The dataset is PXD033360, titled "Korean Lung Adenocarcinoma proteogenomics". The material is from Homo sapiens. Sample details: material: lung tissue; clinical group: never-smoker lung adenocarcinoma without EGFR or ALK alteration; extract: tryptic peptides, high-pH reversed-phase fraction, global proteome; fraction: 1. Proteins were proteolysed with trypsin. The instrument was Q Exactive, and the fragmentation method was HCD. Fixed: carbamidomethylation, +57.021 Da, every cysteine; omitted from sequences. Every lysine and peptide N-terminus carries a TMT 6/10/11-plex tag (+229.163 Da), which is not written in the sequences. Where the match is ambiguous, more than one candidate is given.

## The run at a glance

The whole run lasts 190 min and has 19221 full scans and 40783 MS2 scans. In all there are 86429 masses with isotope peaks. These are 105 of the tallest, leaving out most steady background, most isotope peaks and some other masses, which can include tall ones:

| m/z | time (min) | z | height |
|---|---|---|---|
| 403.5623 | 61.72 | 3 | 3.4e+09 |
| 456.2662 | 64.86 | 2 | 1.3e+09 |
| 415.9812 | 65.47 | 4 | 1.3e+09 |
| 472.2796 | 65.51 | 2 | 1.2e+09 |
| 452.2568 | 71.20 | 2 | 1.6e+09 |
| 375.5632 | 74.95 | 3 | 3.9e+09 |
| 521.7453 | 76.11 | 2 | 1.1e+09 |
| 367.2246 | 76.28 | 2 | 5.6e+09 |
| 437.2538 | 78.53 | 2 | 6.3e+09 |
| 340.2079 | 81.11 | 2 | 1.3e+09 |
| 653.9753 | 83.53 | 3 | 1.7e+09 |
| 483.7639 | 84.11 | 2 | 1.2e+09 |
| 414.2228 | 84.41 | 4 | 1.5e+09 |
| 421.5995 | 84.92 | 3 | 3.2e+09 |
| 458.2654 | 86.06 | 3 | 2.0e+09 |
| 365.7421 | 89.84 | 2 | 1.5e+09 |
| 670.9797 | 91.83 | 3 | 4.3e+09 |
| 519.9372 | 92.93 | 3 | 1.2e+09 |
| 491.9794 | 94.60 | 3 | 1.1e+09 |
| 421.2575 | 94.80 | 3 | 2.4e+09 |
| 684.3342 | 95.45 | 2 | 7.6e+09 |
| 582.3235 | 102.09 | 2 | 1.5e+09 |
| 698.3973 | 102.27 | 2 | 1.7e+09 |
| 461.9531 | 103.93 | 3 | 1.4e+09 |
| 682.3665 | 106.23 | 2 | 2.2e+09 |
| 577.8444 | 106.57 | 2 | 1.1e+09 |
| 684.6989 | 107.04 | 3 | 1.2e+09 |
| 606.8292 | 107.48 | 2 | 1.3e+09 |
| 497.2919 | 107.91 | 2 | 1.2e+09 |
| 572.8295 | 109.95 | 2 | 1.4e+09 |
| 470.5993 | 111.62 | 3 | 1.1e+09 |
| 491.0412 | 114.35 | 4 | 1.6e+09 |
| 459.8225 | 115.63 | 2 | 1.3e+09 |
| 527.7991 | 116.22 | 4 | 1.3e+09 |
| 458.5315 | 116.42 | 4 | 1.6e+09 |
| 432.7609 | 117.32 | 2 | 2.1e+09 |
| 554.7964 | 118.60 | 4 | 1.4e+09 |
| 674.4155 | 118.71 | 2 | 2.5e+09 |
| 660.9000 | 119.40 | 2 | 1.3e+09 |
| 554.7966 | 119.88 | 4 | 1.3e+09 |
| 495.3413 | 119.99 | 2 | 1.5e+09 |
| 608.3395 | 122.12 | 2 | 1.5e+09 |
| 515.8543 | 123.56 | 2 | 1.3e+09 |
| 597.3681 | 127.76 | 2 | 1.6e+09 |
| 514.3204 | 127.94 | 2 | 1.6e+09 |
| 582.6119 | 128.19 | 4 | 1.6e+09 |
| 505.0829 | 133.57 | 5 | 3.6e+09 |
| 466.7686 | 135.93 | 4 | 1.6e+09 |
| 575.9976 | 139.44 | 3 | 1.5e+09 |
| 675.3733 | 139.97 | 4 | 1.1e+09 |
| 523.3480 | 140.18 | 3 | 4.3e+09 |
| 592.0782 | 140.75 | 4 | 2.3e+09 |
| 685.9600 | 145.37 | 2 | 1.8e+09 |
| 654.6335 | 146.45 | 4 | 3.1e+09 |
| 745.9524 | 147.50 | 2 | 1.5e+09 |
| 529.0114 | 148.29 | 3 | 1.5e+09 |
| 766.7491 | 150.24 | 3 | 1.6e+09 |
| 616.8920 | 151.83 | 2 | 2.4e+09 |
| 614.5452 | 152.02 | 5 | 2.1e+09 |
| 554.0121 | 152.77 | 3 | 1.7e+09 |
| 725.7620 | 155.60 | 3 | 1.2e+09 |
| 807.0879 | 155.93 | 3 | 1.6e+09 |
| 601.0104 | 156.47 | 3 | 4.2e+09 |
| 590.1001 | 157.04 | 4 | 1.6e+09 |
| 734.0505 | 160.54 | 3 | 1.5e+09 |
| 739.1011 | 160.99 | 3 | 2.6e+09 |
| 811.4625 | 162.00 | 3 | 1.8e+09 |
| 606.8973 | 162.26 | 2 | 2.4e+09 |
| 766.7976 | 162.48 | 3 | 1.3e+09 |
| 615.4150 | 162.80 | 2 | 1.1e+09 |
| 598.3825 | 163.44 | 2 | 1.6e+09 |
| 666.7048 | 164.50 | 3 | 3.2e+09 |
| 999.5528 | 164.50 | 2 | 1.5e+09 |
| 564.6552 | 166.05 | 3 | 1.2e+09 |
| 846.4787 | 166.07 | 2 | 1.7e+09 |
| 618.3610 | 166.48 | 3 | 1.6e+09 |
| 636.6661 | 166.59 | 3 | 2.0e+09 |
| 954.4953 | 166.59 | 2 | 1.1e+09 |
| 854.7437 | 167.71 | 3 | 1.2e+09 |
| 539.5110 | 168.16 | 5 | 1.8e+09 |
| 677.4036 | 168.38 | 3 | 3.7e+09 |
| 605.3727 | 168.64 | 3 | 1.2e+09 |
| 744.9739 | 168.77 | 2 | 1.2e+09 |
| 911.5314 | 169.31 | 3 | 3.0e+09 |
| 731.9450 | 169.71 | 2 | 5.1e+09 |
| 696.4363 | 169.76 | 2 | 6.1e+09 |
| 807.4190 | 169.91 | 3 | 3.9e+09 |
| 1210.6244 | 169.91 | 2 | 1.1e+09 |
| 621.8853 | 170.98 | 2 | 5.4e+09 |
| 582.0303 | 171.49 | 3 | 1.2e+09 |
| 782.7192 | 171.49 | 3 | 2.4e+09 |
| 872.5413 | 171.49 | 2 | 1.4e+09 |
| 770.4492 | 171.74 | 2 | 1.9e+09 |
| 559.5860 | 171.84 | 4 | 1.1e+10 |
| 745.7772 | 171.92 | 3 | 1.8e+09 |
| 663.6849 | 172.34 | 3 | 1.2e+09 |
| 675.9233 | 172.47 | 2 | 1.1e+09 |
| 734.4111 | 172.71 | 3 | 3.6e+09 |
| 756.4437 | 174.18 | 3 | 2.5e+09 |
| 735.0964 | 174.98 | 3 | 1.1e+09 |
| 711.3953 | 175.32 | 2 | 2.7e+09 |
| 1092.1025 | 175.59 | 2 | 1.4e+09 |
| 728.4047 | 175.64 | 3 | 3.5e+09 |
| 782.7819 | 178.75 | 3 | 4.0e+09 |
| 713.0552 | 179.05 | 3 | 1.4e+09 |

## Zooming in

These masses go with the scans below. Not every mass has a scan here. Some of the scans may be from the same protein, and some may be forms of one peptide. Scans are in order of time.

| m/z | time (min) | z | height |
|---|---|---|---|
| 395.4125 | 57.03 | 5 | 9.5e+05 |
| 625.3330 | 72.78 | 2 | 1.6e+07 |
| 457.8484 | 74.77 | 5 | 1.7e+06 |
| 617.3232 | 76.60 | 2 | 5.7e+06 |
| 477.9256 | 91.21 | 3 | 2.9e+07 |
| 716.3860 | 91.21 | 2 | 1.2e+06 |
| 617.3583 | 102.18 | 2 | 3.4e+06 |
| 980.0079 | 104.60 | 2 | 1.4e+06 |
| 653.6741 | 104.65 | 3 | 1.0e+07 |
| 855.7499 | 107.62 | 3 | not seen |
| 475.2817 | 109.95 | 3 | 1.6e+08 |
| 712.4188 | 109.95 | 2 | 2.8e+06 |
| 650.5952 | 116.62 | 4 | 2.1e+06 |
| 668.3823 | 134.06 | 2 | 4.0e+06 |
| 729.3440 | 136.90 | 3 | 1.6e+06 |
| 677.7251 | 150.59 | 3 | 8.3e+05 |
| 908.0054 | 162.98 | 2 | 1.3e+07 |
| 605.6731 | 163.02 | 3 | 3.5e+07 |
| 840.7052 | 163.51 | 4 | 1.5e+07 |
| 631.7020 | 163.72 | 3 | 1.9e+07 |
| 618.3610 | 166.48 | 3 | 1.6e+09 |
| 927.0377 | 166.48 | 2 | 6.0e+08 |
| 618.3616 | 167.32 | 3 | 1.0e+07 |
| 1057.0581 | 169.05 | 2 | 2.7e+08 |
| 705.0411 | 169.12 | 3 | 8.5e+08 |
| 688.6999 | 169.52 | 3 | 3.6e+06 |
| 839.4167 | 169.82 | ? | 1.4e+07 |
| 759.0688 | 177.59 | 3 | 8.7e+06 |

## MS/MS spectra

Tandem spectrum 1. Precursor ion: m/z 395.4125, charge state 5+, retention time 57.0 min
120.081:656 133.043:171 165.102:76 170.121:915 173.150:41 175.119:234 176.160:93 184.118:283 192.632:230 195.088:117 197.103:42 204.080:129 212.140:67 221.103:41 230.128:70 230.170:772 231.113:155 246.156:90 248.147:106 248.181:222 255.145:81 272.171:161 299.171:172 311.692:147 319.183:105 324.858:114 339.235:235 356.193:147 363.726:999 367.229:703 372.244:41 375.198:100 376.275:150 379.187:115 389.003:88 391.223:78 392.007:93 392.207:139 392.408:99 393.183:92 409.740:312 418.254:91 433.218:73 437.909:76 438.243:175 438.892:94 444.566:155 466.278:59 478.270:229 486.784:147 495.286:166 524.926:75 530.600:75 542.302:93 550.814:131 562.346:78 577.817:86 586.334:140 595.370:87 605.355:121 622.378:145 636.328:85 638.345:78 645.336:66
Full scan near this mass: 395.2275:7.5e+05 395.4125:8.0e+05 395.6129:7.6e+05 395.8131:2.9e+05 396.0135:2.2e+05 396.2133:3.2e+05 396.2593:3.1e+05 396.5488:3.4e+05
ID: HQFCAQHGRPPRPR
Match probability: 0.99
Source protein: Ubiquitin-like modifier-activating enzyme 1 (UBA1, P22314)
Fragment assignments: 120.081: F immonium, 133.043: C(cam) immonium, 175.119: y1, 184.118: b1^2, 195.088: internal-HG, 230.170: tag ion, 248.147: b2^2, 255.145: y2-NH3, 272.171: y2, 311.692: y5^2, 324.858: y8^3, 339.235: a1, 367.229: b1, 391.223: y10^3, 392.007: precursor-NH3^5, 392.207: precursor-NH3^5+i, 392.408: precursor-NH3^5+2i, 393.183: b4-NH3^2, 409.740: y7-NH3^2, 418.254: y7^2, 444.566: y11^3, 486.784: y8^2, 495.286: b2, 542.302: y9-NH3^2, 550.814: y9^2, 577.817: y10-NH3^2, 586.334: y10^2, 605.355: y5-NH3, 622.378: y5

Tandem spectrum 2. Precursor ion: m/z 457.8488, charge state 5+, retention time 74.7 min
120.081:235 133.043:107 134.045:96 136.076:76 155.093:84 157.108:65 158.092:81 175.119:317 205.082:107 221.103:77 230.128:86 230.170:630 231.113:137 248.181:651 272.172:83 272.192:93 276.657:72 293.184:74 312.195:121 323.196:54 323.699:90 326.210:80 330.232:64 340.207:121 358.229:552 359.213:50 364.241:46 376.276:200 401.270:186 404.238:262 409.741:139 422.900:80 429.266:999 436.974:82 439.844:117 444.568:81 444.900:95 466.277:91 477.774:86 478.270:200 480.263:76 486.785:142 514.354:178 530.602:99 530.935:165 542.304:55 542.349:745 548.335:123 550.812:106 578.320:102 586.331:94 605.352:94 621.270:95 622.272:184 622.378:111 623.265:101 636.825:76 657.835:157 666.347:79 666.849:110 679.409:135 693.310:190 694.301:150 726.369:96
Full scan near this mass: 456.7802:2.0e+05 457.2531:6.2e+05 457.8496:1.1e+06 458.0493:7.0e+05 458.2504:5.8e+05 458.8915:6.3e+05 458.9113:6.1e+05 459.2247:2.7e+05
Against scan 1, the neutral mass is about 312.18 Da heavier. Shared peaks include that scan's y1, y2, y5, y8^2, y9^2, y10^2 and y11^3. Moved by the same mass, divided by the ion's charge: that scan's b1 to 679.409 (b4 here), b1^2 to 340.207 (b4^2 here), b2^2 to 404.238 (b5^2 here).
ID: QALHQFCAQHGRPPRPR
Match probability: 0.99
Source protein: Ubiquitin-like modifier-activating enzyme 1 (UBA1, P22314)
Fragment assignments: 120.081: F immonium, 133.043: C(cam) immonium, 157.108: y1-H2O, 158.092: y1-NH3, 175.119: y1, 230.170: tag ion, 272.172: y2, 330.232: a1, 340.207: b4^2, 358.229: b1, 401.270: a2, 404.238: b5^2, 409.741: y7-NH3^2, 429.266: b2, 444.568: y11^3, 444.900: y11^3+i, 477.774: b6^2, 478.270: y8-NH3^2, 486.785: y8^2, 514.354: a3, 542.304: y9-NH3^2, 542.349: b3, 550.812: y9^2, 586.331: y10^2, 605.352: y5-NH3, 622.378: y5, 657.835: y11-NH3^2, 666.347: y11^2, 666.849: y11^2+i, 679.409: b4

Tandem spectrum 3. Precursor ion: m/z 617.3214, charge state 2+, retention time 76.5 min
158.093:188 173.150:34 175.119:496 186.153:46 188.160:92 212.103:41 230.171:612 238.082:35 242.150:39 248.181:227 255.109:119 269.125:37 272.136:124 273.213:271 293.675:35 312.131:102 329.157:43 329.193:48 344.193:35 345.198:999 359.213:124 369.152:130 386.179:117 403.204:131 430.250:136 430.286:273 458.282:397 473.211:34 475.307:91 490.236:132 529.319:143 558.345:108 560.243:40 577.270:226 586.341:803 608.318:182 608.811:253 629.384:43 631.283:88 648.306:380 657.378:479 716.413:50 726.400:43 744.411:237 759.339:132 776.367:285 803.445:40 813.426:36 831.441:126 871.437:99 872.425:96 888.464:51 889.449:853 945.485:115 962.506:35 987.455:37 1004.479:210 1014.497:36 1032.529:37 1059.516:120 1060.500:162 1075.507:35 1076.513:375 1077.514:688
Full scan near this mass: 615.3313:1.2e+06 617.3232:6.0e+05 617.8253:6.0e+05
ID: DLQASSGGNR
Match probability: 0.99
Source protein: Extracellular sulfatase Sulf-1 (SULF1, Q8IWU6)
Fragment assignments: 158.093: y1-NH3, 175.119: y1, 230.171: tag ion, 242.150: internal-LQ, 272.136: y2-NH3, 329.157: y3-NH3, 345.198: b1, 386.179: y4-NH3, 403.204: y4, 430.286: a2, 458.282: b2, 473.211: y5-NH3, 490.236: y5, 558.345: a3, 560.243: y6-NH3, 577.270: y6, 586.341: b3, 608.318: precursor-H2O^2, 608.811: precursor-NH3^2, 629.384: a4, 631.283: y7-NH3, 648.306: y7, 657.378: b4, 716.413: a5, 726.400: b5-H2O, 744.411: b5, 759.339: y8-NH3, 776.367: y8, 803.445: a6, 813.426: b6-H2O, 831.441: b6, 871.437: b7-NH3, 872.425: y9-NH3, 888.464: b7, 889.449: y9, 945.485: b8

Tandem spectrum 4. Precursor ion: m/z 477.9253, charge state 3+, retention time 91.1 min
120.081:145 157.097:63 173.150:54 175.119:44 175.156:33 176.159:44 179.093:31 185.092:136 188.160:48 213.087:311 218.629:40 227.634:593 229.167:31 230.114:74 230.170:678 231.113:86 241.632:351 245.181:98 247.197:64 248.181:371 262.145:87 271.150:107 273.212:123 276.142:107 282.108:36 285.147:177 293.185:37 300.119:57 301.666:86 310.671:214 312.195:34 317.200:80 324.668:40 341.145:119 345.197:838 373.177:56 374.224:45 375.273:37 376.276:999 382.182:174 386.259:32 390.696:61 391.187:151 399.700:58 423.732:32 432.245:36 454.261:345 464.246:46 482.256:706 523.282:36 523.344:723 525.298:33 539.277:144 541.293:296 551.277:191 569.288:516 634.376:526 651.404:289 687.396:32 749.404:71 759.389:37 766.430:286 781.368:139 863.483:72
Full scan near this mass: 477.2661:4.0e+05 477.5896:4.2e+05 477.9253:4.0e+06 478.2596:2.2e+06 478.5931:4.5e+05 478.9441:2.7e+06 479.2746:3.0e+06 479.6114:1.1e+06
ID: DHSPDQFK
Match probability: 0.99
Source protein: Enoyl-[acyl-carrier-protein] reductase, mitochondrial (MECR, Q9BV79)
Fragment assignments: 120.081: F immonium, 157.097: internal-SP-CO, 185.092: internal-SP, 213.087: internal-PD, 230.170: tag ion, 241.632: b2^2, 276.142: b3-H2O^2, 282.108: internal-SPD-H2O, 285.147: b3^2, 300.119: internal-SPD, 317.200: a1, 324.668: b4-H2O^2, 341.145: internal-PDQ, 345.197: b1, 376.276: y1, 382.182: b5-H2O^2, 391.187: b5^2, 423.732: y5-NH3^2, 432.245: y5^2, 454.261: a2, 464.246: b2-H2O, 482.256: b2, 523.344: y2, 541.293: a3, 551.277: b3-H2O, 569.288: b3, 634.376: y3-NH3, 651.404: y3, 749.404: y4-NH3, 766.430: y4, 781.368: b5, 863.483: y5

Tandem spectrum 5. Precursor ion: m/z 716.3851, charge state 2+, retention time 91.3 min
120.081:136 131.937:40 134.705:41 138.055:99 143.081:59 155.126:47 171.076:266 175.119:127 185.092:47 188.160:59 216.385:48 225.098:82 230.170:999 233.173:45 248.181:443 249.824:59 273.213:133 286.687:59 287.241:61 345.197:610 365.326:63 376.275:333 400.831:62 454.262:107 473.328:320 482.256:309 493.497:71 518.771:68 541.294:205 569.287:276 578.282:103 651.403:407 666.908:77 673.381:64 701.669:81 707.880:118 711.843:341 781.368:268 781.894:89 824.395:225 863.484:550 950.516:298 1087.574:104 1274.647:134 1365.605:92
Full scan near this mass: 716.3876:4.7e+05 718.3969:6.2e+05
The same neutral mass as scan 4, at another charge and at about the same time. Recurring here: that scan's b1, b2, b3, b5, y1, y3 and y5.
ID: DHSPDQFK
Match probability: 0.95
Source protein: Enoyl-[acyl-carrier-protein] reductase, mitochondrial (MECR, Q9BV79)
Fragment assignments: 120.081: F immonium, 185.092: internal-SP, 225.098: internal-HS, 230.170: tag ion, 345.197: b1, 376.275: y1, 454.262: a2, 482.256: b2, 541.294: a3, 569.287: b3, 651.403: y3, 781.368: b5, 863.484: y5, 950.516: y6, 1087.574: y7

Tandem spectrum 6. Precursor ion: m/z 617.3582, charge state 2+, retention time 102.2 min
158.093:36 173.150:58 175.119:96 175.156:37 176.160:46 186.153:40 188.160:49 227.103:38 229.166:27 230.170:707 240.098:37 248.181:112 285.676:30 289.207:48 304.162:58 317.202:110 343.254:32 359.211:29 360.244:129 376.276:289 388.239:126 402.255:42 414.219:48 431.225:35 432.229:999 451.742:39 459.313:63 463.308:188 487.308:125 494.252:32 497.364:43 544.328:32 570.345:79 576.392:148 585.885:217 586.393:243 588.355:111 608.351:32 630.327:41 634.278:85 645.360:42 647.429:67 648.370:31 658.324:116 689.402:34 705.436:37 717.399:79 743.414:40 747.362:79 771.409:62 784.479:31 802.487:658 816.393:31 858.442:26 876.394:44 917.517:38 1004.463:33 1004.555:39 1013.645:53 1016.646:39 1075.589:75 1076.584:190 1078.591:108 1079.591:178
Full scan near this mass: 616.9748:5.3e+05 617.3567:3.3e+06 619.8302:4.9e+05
ID: SDPELSK
Match probability: 0.99
Source protein: Nipped-B-like protein (NIPBL, Q6KC79)
Fragment assignments: 227.103: internal-PE, 230.170: tag ion, 289.207: a1, 317.202: b1, 376.276: y1, 414.219: b2-H2O, 432.229: b2, 463.308: y2, 576.392: y3, 608.351: precursor-H2O^2, 630.327: a4, 658.324: b4, 705.436: y4, 743.414: a5, 771.409: b5, 784.479: y5-H2O, 802.487: y5, 858.442: b6, 917.517: y6

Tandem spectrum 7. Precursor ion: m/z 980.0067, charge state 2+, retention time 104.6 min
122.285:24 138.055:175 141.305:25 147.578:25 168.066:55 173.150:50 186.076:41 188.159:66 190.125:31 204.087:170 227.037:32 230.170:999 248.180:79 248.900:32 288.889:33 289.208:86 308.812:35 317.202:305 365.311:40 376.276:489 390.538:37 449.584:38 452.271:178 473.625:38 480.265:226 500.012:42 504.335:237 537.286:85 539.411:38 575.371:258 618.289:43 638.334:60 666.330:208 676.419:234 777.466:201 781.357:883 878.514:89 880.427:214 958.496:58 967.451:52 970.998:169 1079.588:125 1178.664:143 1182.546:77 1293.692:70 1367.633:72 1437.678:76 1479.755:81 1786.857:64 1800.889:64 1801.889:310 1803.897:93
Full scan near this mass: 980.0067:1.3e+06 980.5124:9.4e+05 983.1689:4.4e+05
ID: SYGEDVSNTTTAQK
Match probability: 0.99
Source protein: Protein PML (PML, P29590)
Fragment assignments: 230.170: tag ion, 289.208: a1, 317.202: b1, 376.276: y1, 452.271: a2, 480.265: b2, 504.335: y2, 537.286: b3, 575.371: y3, 638.334: y10-H2O^2, 666.330: b4, 676.419: y4, 777.466: y5, 781.357: b5, 878.514: y6, 880.427: b6, 967.451: b7, 970.998: precursor-H2O^2, 1079.588: y8, 1178.664: y9, 1182.546: b9, 1293.692: y10, 1437.678: b12-H2O, 1479.755: y12

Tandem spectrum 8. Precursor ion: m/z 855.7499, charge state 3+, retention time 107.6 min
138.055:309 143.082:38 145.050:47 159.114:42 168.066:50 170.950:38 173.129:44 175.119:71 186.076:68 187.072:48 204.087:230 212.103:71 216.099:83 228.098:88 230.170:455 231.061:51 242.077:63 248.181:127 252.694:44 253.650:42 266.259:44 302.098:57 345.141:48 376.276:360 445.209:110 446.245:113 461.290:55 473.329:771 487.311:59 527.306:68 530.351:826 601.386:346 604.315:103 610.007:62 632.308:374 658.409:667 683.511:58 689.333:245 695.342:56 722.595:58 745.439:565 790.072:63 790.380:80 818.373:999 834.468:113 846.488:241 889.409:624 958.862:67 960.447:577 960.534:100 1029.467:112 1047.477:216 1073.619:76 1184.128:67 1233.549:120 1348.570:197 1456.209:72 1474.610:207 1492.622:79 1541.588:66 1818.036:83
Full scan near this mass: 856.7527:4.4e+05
ID: SEGEGEAASADDGSLNTSGAGPK
Match probability: 0.99
Source protein: BRISC and BRCA1-A complex member 1 (BABAM1, Q9NWV8)
Fragment assignments: 143.082: internal-AA, 187.072: internal-EG, 216.099: internal-NT, 230.170: tag ion, 231.061: internal-DD, 302.098: internal-ADD, 345.141: internal-ASAD, 376.276: y1, 446.245: b2, 473.329: y2, 530.351: y3, 601.386: y4, 604.315: a4, 632.308: b4, 658.409: y5, 689.333: b5, 745.439: y6, 790.380: a6, 818.373: b6, 846.488: y7, 889.409: b7, 960.447: b8, 960.534: y8, 1029.467: b9-H2O, 1047.477: b9, 1073.619: y9, 1233.549: b11, 1348.570: b12, 1474.610: b14-H2O, 1492.622: b14

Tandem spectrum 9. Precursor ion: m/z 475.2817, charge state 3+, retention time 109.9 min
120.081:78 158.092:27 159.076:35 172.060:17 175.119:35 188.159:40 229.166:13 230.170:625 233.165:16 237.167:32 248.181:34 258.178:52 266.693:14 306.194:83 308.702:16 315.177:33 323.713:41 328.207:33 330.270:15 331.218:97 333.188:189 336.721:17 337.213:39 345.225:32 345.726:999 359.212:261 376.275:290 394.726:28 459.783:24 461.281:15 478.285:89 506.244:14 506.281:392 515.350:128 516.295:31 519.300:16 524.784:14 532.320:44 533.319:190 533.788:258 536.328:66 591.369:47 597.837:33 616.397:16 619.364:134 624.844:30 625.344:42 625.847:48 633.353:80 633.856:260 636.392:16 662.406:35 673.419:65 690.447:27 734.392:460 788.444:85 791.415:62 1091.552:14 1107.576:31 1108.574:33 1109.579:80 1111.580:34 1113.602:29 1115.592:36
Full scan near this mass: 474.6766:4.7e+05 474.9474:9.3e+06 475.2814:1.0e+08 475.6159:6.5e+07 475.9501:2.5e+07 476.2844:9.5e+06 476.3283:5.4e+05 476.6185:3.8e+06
ID: EFLDGTRK
Match probability: 0.99
Source protein: Protein PML (PML, P29590)
Fragment assignments: 120.081: F immonium, 159.076: internal-GT, 230.170: tag ion, 258.178: y2-NH3^2, 266.693: y2^2, 308.702: y3-NH3^2, 315.177: internal-GTR, 331.218: a1, 336.721: y4-H2O^2, 337.213: y4-NH3^2, 345.726: y4^2, 359.212: b1, 376.275: y1, 394.726: y5-NH3^2, 459.783: y6^2, 478.285: a2, 506.281: b2, 515.350: y2-NH3, 524.784: b7^2, 533.319: y7^2, 591.369: a3, 616.397: y3-NH3, 619.364: b3, 673.419: y4-NH3, 690.447: y4, 734.392: b4, 788.444: y5-NH3, 791.415: b5

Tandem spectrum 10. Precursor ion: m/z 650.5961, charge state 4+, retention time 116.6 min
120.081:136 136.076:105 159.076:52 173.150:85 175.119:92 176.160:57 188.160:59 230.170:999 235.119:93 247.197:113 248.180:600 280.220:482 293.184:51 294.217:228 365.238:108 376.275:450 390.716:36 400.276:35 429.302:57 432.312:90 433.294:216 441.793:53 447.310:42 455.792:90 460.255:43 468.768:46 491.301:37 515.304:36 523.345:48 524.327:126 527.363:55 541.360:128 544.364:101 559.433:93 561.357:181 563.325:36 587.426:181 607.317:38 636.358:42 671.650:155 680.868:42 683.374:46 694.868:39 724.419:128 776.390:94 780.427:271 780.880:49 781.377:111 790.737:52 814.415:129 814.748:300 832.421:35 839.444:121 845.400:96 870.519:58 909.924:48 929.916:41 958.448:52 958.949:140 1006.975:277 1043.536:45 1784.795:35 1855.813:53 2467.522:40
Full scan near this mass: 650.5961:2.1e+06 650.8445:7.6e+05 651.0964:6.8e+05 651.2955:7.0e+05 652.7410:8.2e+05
ID: KPPEESTCFERPCFK
Match probability: 0.99
Source protein: ADAMTS-like protein 2 (ADAMTSL2, Q86TH1)
Fragment assignments: 120.081: F immonium, 230.170: tag ion, 294.217: b1^2, 376.275: y1, 390.716: y4^2, 455.792: b4^2, 460.255: y5-NH3^2, 468.768: y5^2, 523.345: y2, 559.433: a1, 587.426: b1, 607.317: b11^3, 671.650: y14^3, 683.374: y3, 780.427: y4, 780.880: y10^2, 832.421: b10^2, 845.400: y11^2, 909.924: y12^2, 958.448: y13^2, 1006.975: y14^2

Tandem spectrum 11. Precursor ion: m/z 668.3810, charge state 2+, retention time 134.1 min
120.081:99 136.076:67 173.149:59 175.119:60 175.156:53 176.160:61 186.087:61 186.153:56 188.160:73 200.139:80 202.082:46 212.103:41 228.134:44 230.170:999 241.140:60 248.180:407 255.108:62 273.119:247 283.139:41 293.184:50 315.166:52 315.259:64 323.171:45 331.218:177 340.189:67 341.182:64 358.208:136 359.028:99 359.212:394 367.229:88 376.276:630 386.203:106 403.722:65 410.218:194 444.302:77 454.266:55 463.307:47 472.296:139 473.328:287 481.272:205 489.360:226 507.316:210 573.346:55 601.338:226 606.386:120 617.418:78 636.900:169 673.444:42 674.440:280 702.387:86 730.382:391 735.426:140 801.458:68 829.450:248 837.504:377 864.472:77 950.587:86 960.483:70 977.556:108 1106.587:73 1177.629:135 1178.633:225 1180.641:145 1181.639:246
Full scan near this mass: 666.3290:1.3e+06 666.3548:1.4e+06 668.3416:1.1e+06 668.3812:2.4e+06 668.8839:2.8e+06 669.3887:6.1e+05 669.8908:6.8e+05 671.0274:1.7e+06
ID: ELEEVMK
Match probability: 0.99
Source protein: Splicing regulatory glutamine/lysine-rich protein 1 (SREK1, Q8WXA9)
Fragment assignments: 230.170: tag ion, 331.218: a1, 359.212: b1, 376.276: y1, 444.302: a2, 472.296: b2, 507.316: y2, 573.346: a3, 601.338: b3, 606.386: y3, 702.387: a4, 730.382: b4, 735.426: y4, 801.458: a5, 829.450: b5, 864.472: y5, 960.483: b6, 977.556: y6

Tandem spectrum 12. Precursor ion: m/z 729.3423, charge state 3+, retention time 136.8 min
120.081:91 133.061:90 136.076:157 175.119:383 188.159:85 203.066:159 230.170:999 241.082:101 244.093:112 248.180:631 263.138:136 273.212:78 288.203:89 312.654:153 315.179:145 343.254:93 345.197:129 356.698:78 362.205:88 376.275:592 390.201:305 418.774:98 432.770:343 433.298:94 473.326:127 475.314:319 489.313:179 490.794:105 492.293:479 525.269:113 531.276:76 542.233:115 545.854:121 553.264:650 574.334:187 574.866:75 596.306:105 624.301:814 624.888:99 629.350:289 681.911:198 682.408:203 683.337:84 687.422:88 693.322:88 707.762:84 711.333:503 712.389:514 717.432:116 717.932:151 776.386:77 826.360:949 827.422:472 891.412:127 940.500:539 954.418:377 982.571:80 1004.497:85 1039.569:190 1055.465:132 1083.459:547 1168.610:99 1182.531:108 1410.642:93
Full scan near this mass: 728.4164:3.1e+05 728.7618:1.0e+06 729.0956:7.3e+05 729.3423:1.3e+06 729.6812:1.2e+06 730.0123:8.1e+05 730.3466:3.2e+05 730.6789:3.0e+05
ID: CYASDQEVLDM[Oxidation]HGFLR
Match probability: 0.99
Source protein: Protein PML (PML, P29590)
Fragment assignments: 120.081: F immonium, 136.076: Y immonium, 175.119: y1, 203.066: internal-SD, 230.170: tag ion, 244.093: internal-DQ, 288.203: y2, 315.179: y5^2, 362.205: a1, 390.201: b1, 492.293: y4, 525.269: a2, 553.264: b2, 596.306: a3, 624.301: b3, 629.350: y5, 683.337: a4, 693.322: b4-H2O, 711.333: b4, 712.389: y6-CH4SO, 776.386: y6, 826.360: b5, 891.412: y7, 940.500: y8-CH4SO, 954.418: b6, 1004.497: y8, 1039.569: y9-CH4SO, 1055.465: a7, 1083.459: b7, 1168.610: y10-CH4SO, 1182.531: b8, 1410.642: b10

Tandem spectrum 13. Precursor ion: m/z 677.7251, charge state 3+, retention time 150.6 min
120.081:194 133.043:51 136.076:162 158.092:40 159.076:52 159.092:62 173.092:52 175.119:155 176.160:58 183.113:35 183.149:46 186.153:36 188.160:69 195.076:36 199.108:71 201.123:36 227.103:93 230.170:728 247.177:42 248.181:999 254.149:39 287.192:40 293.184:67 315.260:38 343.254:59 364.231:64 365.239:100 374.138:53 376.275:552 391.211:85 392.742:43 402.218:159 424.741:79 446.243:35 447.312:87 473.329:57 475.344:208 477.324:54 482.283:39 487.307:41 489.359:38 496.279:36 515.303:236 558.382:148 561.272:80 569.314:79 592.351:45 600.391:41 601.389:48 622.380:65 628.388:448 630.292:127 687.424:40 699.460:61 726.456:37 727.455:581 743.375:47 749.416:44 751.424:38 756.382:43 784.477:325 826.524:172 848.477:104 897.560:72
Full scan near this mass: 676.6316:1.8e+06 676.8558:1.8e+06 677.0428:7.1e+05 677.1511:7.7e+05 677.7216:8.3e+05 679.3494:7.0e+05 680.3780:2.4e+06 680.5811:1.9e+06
ID: GDILVVATGQPEM[Oxidation]VK
Match probability: 0.99
Source protein: C-1-tetrahydrofolate synthase, cytoplasmic (MTHFD1, P11586)
Fragment assignments: 230.170: tag ion, 287.192: b1, 374.138: internal-PEM[Oxidation], 376.275: y1, 392.742: y5-CH4SO^2, 402.218: b2, 424.741: y5^2, 475.344: y2, 487.307: a3, 515.303: b3, 558.382: y3-CH4SO, 600.391: a4, 622.380: y3, 628.388: b4, 687.424: y4-CH4SO, 699.460: a5, 727.455: b5, 751.424: y4, 784.477: y5-CH4SO, 826.524: b6, 848.477: y5, 897.560: b7

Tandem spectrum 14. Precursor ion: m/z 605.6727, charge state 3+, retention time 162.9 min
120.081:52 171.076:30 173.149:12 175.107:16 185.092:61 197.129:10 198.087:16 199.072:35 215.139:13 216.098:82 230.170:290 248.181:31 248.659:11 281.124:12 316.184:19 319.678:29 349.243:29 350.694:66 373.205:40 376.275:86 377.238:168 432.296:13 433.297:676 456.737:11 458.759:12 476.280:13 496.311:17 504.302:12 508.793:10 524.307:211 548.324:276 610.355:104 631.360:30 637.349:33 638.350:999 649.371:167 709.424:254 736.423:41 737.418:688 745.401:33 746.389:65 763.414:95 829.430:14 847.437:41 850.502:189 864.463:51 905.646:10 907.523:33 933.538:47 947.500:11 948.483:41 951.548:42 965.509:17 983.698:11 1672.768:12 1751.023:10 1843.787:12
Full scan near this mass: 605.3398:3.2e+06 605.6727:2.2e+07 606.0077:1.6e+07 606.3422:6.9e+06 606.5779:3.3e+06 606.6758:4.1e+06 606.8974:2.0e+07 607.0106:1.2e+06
ID: FFNVLTTNTDGK
Match probability: 0.99
Source protein: Gamma-glutamyl hydrolase (GGH, Q92820)
Fragment assignments: 120.081: F immonium, 197.129: internal-LT-H2O, 198.087: internal-TN-H2O, 215.139: internal-LT, 216.098: internal-TN, 230.170: tag ion, 316.184: y4-H2O^2, 349.243: a1, 373.205: y5-H2O^2, 376.275: y1, 377.238: b1, 433.297: y2, 496.311: a2, 524.307: b2, 548.324: y3, 610.355: a3, 631.360: y4-H2O, 637.349: y10-H2O^2, 638.350: b3, 649.371: y4, 709.424: a4, 737.418: b4, 745.401: y5-H2O, 746.389: y5-NH3, 763.414: y5, 847.437: y6-NH3, 850.502: b5, 864.463: y6, 933.538: b6-H2O, 947.500: y7-H2O, 948.483: y7-NH3, 951.548: b6, 965.509: y7

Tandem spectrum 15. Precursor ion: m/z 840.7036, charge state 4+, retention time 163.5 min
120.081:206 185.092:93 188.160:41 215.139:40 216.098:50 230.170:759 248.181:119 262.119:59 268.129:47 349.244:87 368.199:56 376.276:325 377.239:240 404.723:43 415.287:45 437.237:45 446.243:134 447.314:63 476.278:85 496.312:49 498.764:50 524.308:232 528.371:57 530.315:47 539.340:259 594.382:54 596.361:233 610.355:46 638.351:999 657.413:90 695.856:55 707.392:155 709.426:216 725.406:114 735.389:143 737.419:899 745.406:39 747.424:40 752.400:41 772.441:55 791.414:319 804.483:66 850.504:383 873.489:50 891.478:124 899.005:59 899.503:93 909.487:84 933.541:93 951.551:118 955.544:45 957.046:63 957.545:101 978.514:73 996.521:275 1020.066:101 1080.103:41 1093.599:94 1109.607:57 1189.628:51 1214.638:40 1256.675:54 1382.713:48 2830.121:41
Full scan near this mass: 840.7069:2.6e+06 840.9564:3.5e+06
ID: FFNVLTTNTDGKIEFISTM[Oxidation]EGYK picked at isotope +1
Match probability: 0.99
Source protein: Gamma-glutamyl hydrolase (GGH, Q92820)
Fragment assignments: 120.081: F immonium, 215.139: internal-LT, 216.098: internal-TN, 230.170: tag ion, 262.119: internal-FN, 349.244: a1, 376.276: y1, 377.239: b1, 415.287: internal-GK, 496.312: a2, 524.308: b2, 528.371: internal-GKI, 530.315: internal-DGK, 539.340: y2, 596.361: y3, 610.355: a3, 638.351: b3, 657.413: internal-GKIE, 707.392: y4-H2O, 709.426: a4, 725.406: y4, 737.419: b4, 850.504: b5, 899.005: b12^2, 899.503: b12^2+i, 909.487: y6-CH4SO, 933.541: b6-H2O, 951.551: b6, 955.544: b13^2, 996.521: y7-CH4SO, 1020.066: b14^2, 1093.599: b15^2, 1109.607: y8-CH4SO, 1256.675: y9-CH4SO, 1382.713: b10

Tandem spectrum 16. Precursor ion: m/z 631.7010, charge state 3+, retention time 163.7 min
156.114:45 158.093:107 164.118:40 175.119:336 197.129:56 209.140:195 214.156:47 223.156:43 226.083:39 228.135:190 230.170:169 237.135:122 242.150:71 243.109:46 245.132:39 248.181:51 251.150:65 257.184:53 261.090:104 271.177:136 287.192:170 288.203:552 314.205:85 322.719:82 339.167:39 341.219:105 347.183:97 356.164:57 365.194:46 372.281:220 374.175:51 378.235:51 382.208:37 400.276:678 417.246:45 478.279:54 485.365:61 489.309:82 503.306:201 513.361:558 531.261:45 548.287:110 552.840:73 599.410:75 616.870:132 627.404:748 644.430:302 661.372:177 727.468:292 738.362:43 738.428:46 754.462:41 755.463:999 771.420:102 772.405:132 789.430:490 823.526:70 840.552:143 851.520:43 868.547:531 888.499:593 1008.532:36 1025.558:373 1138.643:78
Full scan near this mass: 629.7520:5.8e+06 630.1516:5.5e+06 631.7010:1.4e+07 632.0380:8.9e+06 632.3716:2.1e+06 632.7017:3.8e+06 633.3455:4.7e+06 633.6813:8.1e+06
ID: GILNQLHVQLMELR
Match probability: 0.99
Source protein: Extracellular sulfatase Sulf-1 (SULF1, Q8IWU6)
Fragment assignments: 158.093: y1-NH3, 175.119: y1, 209.140: internal-HV-CO, 214.156: internal-QL-CO, 223.156: internal-LH-CO, 228.135: internal-LN, 230.170: tag ion, 237.135: internal-HV, 242.150: internal-QL, 243.109: internal-NQ, 245.132: internal-LM, 251.150: internal-LH, 261.090: internal-ME, 271.177: y2-NH3, 287.192: b1, 288.203: y2, 341.219: internal-ILN, 356.164: internal-LME-H2O, 365.194: internal-HVQ, 372.281: a2, 374.175: internal-LME, 400.276: b2, 417.246: y3, 478.279: internal-QLHV, 485.365: a3, 503.306: b7^2, 513.361: b3, 531.261: y4-NH3, 548.287: y4, 552.840: b8^2, 599.410: a4, 616.870: b9^2, 627.404: b4, 661.372: y5, 727.468: a5, 755.463: b5, 771.420: y6-H2O, 772.405: y6-NH3, 789.430: y6, 840.552: a6, 851.520: b6-NH3, 868.547: b6, 888.499: y7, 1008.532: y8-NH3, 1025.558: y8, 1138.643: y9

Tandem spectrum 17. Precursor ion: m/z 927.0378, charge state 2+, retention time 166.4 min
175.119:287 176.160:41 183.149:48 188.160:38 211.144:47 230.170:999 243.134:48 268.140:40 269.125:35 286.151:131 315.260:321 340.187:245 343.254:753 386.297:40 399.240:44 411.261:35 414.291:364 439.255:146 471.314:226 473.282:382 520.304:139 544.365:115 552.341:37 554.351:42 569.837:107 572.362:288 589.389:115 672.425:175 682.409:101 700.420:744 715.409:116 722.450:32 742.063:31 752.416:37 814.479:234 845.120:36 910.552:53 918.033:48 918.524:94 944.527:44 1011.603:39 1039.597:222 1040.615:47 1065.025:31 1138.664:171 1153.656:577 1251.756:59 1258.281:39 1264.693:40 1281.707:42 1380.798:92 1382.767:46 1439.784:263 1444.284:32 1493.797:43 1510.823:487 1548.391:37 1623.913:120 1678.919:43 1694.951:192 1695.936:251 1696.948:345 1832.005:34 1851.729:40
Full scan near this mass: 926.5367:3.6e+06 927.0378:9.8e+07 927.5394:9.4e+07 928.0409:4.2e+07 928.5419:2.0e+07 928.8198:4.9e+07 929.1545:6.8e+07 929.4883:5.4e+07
ID: LAGTQPLEVLEAVQR
Match probability: 0.99
Source protein: Ubiquitin-like modifier-activating enzyme 1 (UBA1, P22314)
Fragment assignments: 175.119: y1, 183.149: internal-PL-CO, 211.144: internal-PL, 230.170: tag ion, 243.134: internal-LE, 286.151: y2-NH3, 315.260: a1, 340.187: internal-PLE, 343.254: b1, 386.297: a2, 414.291: b2, 439.255: internal-PLEV, 471.314: b3, 473.282: y4, 544.365: a4, 552.341: internal-PLEVL, 554.351: b4-H2O, 572.362: b4, 672.425: a5, 682.409: b5-H2O, 700.420: b5, 715.409: y6, 814.479: y7, 910.552: b7, 918.033: precursor-H2O^2, 918.524: precursor-NH3^2, 1011.603: a8, 1039.597: b8, 1138.664: b9, 1153.656: y10, 1251.756: b10, 1264.693: y11-NH3, 1281.707: y11, 1380.798: b11, 1382.767: y12, 1439.784: y13, 1493.797: y14-NH3, 1510.823: y14

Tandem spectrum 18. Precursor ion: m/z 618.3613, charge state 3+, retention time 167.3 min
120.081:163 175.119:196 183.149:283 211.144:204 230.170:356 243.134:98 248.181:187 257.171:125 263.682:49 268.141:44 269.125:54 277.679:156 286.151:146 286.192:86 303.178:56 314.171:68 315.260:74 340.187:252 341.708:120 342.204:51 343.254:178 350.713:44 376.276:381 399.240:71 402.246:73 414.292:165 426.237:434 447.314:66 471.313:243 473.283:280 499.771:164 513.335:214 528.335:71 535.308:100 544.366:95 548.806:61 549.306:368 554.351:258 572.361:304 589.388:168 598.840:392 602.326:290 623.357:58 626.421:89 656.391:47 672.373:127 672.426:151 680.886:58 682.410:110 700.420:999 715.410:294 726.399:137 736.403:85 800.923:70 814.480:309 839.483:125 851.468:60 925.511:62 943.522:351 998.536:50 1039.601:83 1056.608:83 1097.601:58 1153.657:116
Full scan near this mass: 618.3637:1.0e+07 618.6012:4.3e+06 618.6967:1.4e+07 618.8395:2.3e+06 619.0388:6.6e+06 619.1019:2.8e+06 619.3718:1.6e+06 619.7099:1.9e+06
The same neutral mass as scan 17, at another charge. Shared peaks include that scan's b4, b5, b8, y1, y4, y6, y7 and y10.
ID: LAGTQPLEVLEAVQR
Match probability: 0.99
Source protein: Ubiquitin-like modifier-activating enzyme 1 (UBA1, P22314)
Fragment assignments: 175.119: y1, 183.149: internal-PL-CO, 211.144: internal-PL, 230.170: tag ion, 243.134: internal-LE, 286.151: y2-NH3, 303.178: y2, 314.171: internal-LEA, 315.260: a1, 340.187: internal-PLE, 342.204: internal-LEV, 343.254: b1, 402.246: y3, 414.292: b2, 471.313: b3, 473.283: y4, 544.366: a4, 554.351: b4-H2O, 572.361: b4, 602.326: y5, 672.426: a5, 682.410: b5-H2O, 700.420: b5, 715.410: y6, 814.480: y7, 925.511: y8-H2O, 943.522: y8, 1039.601: b8, 1056.608: y9, 1153.657: y10

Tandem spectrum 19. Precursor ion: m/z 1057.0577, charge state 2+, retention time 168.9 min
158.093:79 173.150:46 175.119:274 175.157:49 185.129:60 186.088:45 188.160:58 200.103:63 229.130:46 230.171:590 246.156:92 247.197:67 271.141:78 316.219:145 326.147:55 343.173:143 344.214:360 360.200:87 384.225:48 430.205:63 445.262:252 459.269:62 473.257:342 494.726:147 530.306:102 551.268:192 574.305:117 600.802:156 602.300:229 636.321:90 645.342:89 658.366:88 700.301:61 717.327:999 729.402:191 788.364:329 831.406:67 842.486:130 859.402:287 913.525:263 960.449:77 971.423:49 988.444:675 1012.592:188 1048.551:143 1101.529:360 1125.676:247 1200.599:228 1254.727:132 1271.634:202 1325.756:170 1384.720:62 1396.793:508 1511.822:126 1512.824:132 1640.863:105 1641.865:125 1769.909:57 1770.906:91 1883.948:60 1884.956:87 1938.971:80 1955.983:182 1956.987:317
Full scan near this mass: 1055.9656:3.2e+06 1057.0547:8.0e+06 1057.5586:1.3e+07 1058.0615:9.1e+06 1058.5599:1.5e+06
ID: NEEDAAELVALAQAVNAR
Match probability: 0.99
Source protein: Ubiquitin-like modifier-activating enzyme 1 (UBA1, P22314)
Fragment assignments: 158.093: y1-NH3, 175.119: y1, 185.129: internal-AL, 186.088: internal-NA, 200.103: internal-AQ, 229.130: y2-NH3, 230.171: tag ion, 246.156: y2, 271.141: internal-AQA, 316.219: a1, 343.173: y3-NH3, 344.214: b1, 360.200: y3, 384.225: internal-ALAQ, 445.262: a2, 459.269: y4, 473.257: b2, 530.306: y5, 574.305: a3, 602.300: b3, 658.366: y6, 700.301: b4-NH3, 717.327: b4, 729.402: y7, 788.364: b5, 831.406: a6, 842.486: y8, 859.402: b6, 913.525: y9, 960.449: a7, 971.423: b7-NH3, 988.444: b7, 1012.592: y10, 1048.551: precursor-NH3^2, 1101.529: b8, 1125.676: y11, 1200.599: b9, 1254.727: y12, 1271.634: b10, 1325.756: y13, 1384.720: b11, 1396.793: y14, 1511.822: y15, 1512.824: y15+i, 1640.863: y16, 1641.865: y16+i, 1769.909: y17, 1770.906: y17+i

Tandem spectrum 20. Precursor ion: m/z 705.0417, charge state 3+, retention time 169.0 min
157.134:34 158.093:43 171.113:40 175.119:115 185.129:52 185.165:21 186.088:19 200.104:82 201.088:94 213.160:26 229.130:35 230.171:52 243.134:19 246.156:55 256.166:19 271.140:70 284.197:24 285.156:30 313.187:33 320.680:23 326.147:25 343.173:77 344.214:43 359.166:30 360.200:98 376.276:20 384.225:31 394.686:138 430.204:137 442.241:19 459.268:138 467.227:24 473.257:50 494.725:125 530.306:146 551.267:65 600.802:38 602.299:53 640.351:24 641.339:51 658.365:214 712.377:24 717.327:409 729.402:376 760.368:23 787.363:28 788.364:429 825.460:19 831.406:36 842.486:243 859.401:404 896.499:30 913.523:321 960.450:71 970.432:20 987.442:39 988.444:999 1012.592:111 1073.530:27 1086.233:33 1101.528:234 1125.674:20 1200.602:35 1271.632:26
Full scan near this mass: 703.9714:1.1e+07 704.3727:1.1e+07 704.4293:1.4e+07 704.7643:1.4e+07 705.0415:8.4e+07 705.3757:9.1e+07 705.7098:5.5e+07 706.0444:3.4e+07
The same neutral mass as scan 19, in a different charge state and at about the same time. Recurring here: that scan's y4, y5, y6, y7, y8, y9, y10 and y11.
ID: NEEDAAELVALAQAVNAR
Match probability: 0.99
Source protein: Ubiquitin-like modifier-activating enzyme 1 (UBA1, P22314)
Fragment assignments: 157.134: internal-AL-CO, 158.093: y1-NH3, 171.113: internal-VA, 175.119: y1, 185.129: internal-AL, 185.165: internal-LV-CO, 186.088: internal-NA, 200.104: internal-AQ, 201.088: internal-AE, 213.160: internal-LV, 229.130: y2-NH3, 230.171: tag ion, 243.134: internal-EL, 246.156: y2, 256.166: internal-ALA, 271.140: internal-AQA, 284.197: internal-LVA, 285.156: internal-AVN, 313.187: internal-LAQ, 343.173: y3-NH3, 344.214: b1, 360.200: y3, 384.225: internal-ALAQ, 442.241: y4-NH3, 459.268: y4, 473.257: b2, 530.306: y5, 602.299: b3, 641.339: y6-NH3, 658.365: y6, 712.377: y7-NH3, 717.327: b4, 729.402: y7, 760.368: a5, 788.364: b5, 825.460: y8-NH3, 831.406: a6, 842.486: y8, 859.401: b6, 896.499: y9-NH3, 913.523: y9, 960.450: a7, 970.432: b7-H2O, 988.444: b7, 1012.592: y10, 1073.530: a8, 1101.528: b8, 1125.674: y11, 1200.602: b9, 1271.632: b10

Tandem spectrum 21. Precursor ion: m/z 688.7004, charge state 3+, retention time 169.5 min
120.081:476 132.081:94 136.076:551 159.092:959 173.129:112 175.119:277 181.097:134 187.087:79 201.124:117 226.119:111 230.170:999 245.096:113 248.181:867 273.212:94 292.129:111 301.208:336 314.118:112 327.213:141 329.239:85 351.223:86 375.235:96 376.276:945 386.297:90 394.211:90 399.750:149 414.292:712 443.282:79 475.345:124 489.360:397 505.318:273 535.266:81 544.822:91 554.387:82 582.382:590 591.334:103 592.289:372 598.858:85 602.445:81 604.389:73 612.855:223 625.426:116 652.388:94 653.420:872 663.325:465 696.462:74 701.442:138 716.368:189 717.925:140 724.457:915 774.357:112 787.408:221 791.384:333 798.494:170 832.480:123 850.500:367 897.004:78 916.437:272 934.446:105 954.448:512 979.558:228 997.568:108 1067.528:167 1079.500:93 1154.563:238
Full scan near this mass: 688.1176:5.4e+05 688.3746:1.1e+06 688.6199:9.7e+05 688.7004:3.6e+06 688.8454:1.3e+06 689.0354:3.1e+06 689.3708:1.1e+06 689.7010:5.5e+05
ID: ALPAAAWSLYQAGCSLR
Match probability: 0.99
Source protein: Ribosomal oxygenase 1 (RIOX1, Q9H6W3)
Fragment assignments: 136.076: Y immonium, 159.092: W immonium, 173.129: internal-SL-CO, 175.119: y1, 201.124: internal-SL, 230.170: tag ion, 273.212: a1, 292.129: internal-YQ, 301.208: b1, 375.235: y3, 386.297: a2, 414.292: b2, 535.266: y4, 554.387: a4, 582.382: b4, 592.289: y5, 625.426: a5, 653.420: b5, 663.325: y6, 696.462: a6, 724.457: b6, 774.357: y7-NH3, 791.384: y7, 954.448: y8, 979.558: b8-H2O, 997.568: b8, 1067.528: y9, 1154.563: y10

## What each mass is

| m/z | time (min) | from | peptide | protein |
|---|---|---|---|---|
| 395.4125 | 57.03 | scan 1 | HQFCAQHGRPPRPR | UBA1 |
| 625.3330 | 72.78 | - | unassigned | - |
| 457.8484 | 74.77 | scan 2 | QALHQFCAQHGRPPRPR | UBA1 |
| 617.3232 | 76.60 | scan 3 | DLQASSGGNR | SULF1 |
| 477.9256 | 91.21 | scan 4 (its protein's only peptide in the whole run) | DHSPDQFK | MECR (rests on one peptide) |
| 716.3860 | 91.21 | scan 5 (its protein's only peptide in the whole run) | DHSPDQFK | MECR (rests on one peptide) |
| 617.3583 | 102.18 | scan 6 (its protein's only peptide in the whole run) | SDPELSK | NIPBL (rests on one peptide) |
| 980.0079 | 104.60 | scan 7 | SYGEDVSNTTTAQK | PML |
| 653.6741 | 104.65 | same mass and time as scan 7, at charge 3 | SYGEDVSNTTTAQK | PML |
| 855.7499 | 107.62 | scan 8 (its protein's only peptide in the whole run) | SEGEGEAASADDGSLNTSGAGPK | BABAM1 (rests on one peptide) |
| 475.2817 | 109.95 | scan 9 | EFLDGTRK | PML |
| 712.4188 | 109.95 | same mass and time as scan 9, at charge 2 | EFLDGTRK | PML |
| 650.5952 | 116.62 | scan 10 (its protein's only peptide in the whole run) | KPPEESTCFERPCFK | ADAMTSL2 (rests on one peptide) |
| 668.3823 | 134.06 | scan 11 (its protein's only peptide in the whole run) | ELEEVMK | SREK1 (rests on one peptide) |
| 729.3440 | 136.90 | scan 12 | CYASDQEVLDM[Oxidation]HGFLR | PML |
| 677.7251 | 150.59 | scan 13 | GDILVVATGQPEM[Oxidation]VK | MTHFD1 |
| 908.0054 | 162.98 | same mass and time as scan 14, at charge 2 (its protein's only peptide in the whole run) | FFNVLTTNTDGK | GGH (rests on one peptide) |
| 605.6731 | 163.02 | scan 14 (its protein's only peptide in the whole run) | FFNVLTTNTDGK | GGH (rests on one peptide) |
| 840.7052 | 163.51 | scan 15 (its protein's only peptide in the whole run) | FFNVLTTNTDGKIEFISTM[Oxidation]EGYK picked at isotope +1 | GGH (rests on one peptide) |
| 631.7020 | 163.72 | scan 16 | GILNQLHVQLMELR | SULF1 |
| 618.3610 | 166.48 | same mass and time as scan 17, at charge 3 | LAGTQPLEVLEAVQR | UBA1 |
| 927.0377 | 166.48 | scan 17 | LAGTQPLEVLEAVQR | UBA1 |
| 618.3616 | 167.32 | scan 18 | LAGTQPLEVLEAVQR | UBA1 |
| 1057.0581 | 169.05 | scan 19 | NEEDAAELVALAQAVNAR | UBA1 |
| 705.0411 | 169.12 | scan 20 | NEEDAAELVALAQAVNAR | UBA1 |
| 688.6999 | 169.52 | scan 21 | ALPAAAWSLYQAGCSLR | RIOX1 |
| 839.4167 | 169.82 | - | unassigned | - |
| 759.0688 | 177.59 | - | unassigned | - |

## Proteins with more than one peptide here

- Scans 1, 2, 17, 18, 19 and 20: 4 peptides of Ubiquitin-like modifier-activating enzyme 1 (UBA1, P22314). These scans cover residues 334-368 and 679-693 of its 1058 residues.
- Scans 3 and 16: 2 peptides of Extracellular sulfatase Sulf-1 (SULF1, Q8IWU6). These scans cover residues 586-595 and 820-833 of its 871 residues.
- Scans 7, 9 and 12: 3 peptides of Protein PML (PML, P29590). These scans cover residues 176-183, 338-353 and 463-476 of its 882 residues.
- Scans 14 and 15: 2 peptides of Gamma-glutamyl hydrolase (GGH, Q92820). These scans cover residues 213-235 of its 318 residues.